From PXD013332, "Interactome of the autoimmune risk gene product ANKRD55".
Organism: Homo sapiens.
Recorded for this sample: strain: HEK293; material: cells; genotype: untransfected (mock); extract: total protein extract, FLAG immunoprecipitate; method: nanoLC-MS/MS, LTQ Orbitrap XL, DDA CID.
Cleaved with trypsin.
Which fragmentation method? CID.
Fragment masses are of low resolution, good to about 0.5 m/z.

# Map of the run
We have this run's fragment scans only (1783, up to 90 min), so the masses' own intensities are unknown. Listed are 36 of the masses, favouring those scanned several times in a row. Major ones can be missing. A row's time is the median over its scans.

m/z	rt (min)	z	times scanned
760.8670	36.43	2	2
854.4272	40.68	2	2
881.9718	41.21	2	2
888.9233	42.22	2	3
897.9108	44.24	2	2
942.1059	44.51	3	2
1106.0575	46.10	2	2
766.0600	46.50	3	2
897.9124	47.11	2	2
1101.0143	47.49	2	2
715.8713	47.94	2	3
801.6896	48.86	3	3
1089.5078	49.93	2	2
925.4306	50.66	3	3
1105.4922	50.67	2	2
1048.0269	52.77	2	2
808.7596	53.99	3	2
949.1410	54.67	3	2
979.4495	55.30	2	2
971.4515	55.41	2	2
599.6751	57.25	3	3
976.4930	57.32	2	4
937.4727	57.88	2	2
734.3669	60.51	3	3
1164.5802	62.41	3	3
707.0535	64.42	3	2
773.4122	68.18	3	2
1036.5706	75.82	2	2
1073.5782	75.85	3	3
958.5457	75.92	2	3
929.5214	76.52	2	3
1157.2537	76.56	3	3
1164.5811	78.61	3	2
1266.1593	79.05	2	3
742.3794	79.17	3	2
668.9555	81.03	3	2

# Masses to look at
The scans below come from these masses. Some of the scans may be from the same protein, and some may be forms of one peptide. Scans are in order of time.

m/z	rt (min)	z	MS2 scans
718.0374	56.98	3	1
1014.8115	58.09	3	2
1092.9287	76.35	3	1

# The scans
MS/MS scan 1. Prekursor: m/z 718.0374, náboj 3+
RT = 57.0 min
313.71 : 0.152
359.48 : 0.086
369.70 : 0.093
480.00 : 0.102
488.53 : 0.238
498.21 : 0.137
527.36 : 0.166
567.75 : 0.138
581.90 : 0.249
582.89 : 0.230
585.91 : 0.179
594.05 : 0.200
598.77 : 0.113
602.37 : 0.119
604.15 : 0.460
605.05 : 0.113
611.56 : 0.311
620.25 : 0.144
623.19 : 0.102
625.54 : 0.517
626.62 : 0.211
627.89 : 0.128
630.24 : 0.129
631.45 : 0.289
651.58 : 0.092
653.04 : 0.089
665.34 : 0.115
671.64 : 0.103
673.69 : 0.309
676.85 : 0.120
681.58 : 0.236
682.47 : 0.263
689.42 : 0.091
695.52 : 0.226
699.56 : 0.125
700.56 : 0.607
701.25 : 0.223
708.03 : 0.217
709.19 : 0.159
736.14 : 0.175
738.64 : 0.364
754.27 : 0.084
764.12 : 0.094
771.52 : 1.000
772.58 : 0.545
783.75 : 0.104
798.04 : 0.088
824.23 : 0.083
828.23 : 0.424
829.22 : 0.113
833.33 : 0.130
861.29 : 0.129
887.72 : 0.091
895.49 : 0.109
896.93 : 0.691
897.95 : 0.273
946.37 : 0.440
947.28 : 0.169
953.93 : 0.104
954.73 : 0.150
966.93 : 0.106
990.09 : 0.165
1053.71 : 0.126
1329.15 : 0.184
Fragment annotation:
359.48: y3
488.53: y4
625.54: y5
738.64: y6
966.93: y8
1053.71: y9
665.34: y12++
700.56: y13++
736.14: y14++
771.52: y15++
828.23: y16++
896.93: y17++
946.37: y18++
631.45: y18+++
498.21: b4
611.56: b5
682.47: b6
895.49: b9
594.05: b12++
651.58: b13++
708.03: b14++
833.33: b16++
626.62: y5 iso1
Shortlist:
1. TC[Carbamidomethyl]VHIAAAAGFSDIIHELAR (0.99)

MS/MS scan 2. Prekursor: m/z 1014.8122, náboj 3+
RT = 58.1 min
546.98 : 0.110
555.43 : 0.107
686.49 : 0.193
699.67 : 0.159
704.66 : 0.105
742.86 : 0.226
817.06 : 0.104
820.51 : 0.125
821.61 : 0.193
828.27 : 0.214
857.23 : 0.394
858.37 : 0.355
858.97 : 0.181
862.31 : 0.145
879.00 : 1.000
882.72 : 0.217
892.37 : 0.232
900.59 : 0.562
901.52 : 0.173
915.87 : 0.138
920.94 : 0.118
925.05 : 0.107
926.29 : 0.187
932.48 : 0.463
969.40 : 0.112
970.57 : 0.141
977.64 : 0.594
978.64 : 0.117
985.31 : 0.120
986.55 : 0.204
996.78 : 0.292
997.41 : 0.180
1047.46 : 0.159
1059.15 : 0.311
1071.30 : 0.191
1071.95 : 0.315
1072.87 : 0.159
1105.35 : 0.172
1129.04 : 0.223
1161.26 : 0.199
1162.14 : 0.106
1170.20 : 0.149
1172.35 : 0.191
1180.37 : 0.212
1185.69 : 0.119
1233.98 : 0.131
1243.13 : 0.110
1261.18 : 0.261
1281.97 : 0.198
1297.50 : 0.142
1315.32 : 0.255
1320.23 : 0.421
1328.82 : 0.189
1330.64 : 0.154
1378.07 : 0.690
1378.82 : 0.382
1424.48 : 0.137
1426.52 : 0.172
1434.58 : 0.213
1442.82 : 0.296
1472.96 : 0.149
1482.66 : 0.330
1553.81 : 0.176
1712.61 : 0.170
Fragment annotation:
1071.95: y10
1330.64: y13
1472.96: y15
882.72: y17++
1170.20: y22++
1442.82: b13
821.61: b15++
857.23: b16++
900.59: b17++
986.55: b19++
1328.82: b26++
1378.07: b27++
996.78: y19-H2O++
686.49: b7-H2O
977.64: b19-H2O++
932.48: b9 or y18++
1072.87: y10 iso1
Shortlist:
1. GDSSEEVDLTM[Oxidation]VYQAASN[Deamidated]GDVNALTAVIR (0.60)
2. GDSSEEVDLTM[Oxidation]VYQAASNGDVN[Deamidated]ALTAVIR (0.20)
3. anything else (0.20)
Localization is not certain.

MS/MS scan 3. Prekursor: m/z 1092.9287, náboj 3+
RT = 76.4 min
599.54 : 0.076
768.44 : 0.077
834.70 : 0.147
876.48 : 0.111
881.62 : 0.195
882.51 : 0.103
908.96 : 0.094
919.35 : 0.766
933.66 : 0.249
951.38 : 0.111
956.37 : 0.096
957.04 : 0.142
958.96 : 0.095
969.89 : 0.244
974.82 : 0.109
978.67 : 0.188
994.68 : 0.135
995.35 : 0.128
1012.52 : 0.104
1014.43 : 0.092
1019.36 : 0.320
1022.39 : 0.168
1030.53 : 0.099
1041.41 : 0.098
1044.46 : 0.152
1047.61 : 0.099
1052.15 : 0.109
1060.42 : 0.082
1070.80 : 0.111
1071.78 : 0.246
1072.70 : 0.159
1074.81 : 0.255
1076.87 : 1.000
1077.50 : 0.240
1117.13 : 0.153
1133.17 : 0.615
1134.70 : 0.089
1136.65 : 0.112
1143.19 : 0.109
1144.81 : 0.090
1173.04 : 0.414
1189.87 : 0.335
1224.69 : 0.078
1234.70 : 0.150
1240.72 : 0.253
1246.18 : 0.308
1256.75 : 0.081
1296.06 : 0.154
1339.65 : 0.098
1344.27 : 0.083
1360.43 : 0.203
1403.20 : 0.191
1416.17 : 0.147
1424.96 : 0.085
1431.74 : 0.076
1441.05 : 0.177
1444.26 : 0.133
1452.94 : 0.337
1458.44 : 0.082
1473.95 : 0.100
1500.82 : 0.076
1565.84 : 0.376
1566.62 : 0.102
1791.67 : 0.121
Fragment annotation:
876.48: y8
933.66: y9
1256.75: y12
919.35: y18++
969.89: y19++
1019.36: y20++
1076.87: y21++
1133.17: y22++
1189.87: y23++
1246.18: y24++
1360.43: y26++
1473.95: y28++
1012.52: b9
1240.72: b11
1339.65: b12
1173.04: b22++
1403.20: b27++
1452.94: b28++
1565.84: b30++
768.44: b7-H2O
881.62: b8-H2O
994.68: b9-H2O
Shortlist:
1. SENVQDLLLLDVTPLSLGIETAGGVM[Oxidation]TVLIK and a sodium ion in place of a proton (+21.982 Da), position not fixed by the fragments (0.40)
2. anything else (0.60)

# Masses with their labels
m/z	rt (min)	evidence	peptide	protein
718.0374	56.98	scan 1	TC[Carbamidomethyl]VHIAAAAGFSDIIHELAR	ANKRD55
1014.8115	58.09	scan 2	GDSSEEVDLTM[Oxidation]VYQAASN[Deamidated]GDVNALTAVIR (uncertain)	ANKRD55, if the peptide is right
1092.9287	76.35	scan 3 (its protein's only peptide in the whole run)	SENVQDLLLLDVTPLSLGIETAGGVM[Oxidation]TVLIK with a sodium ion in place of a proton (+21.982 Da) (unlocalised) (only a guess)	HSPA8, if the peptide is right (rests on one peptide)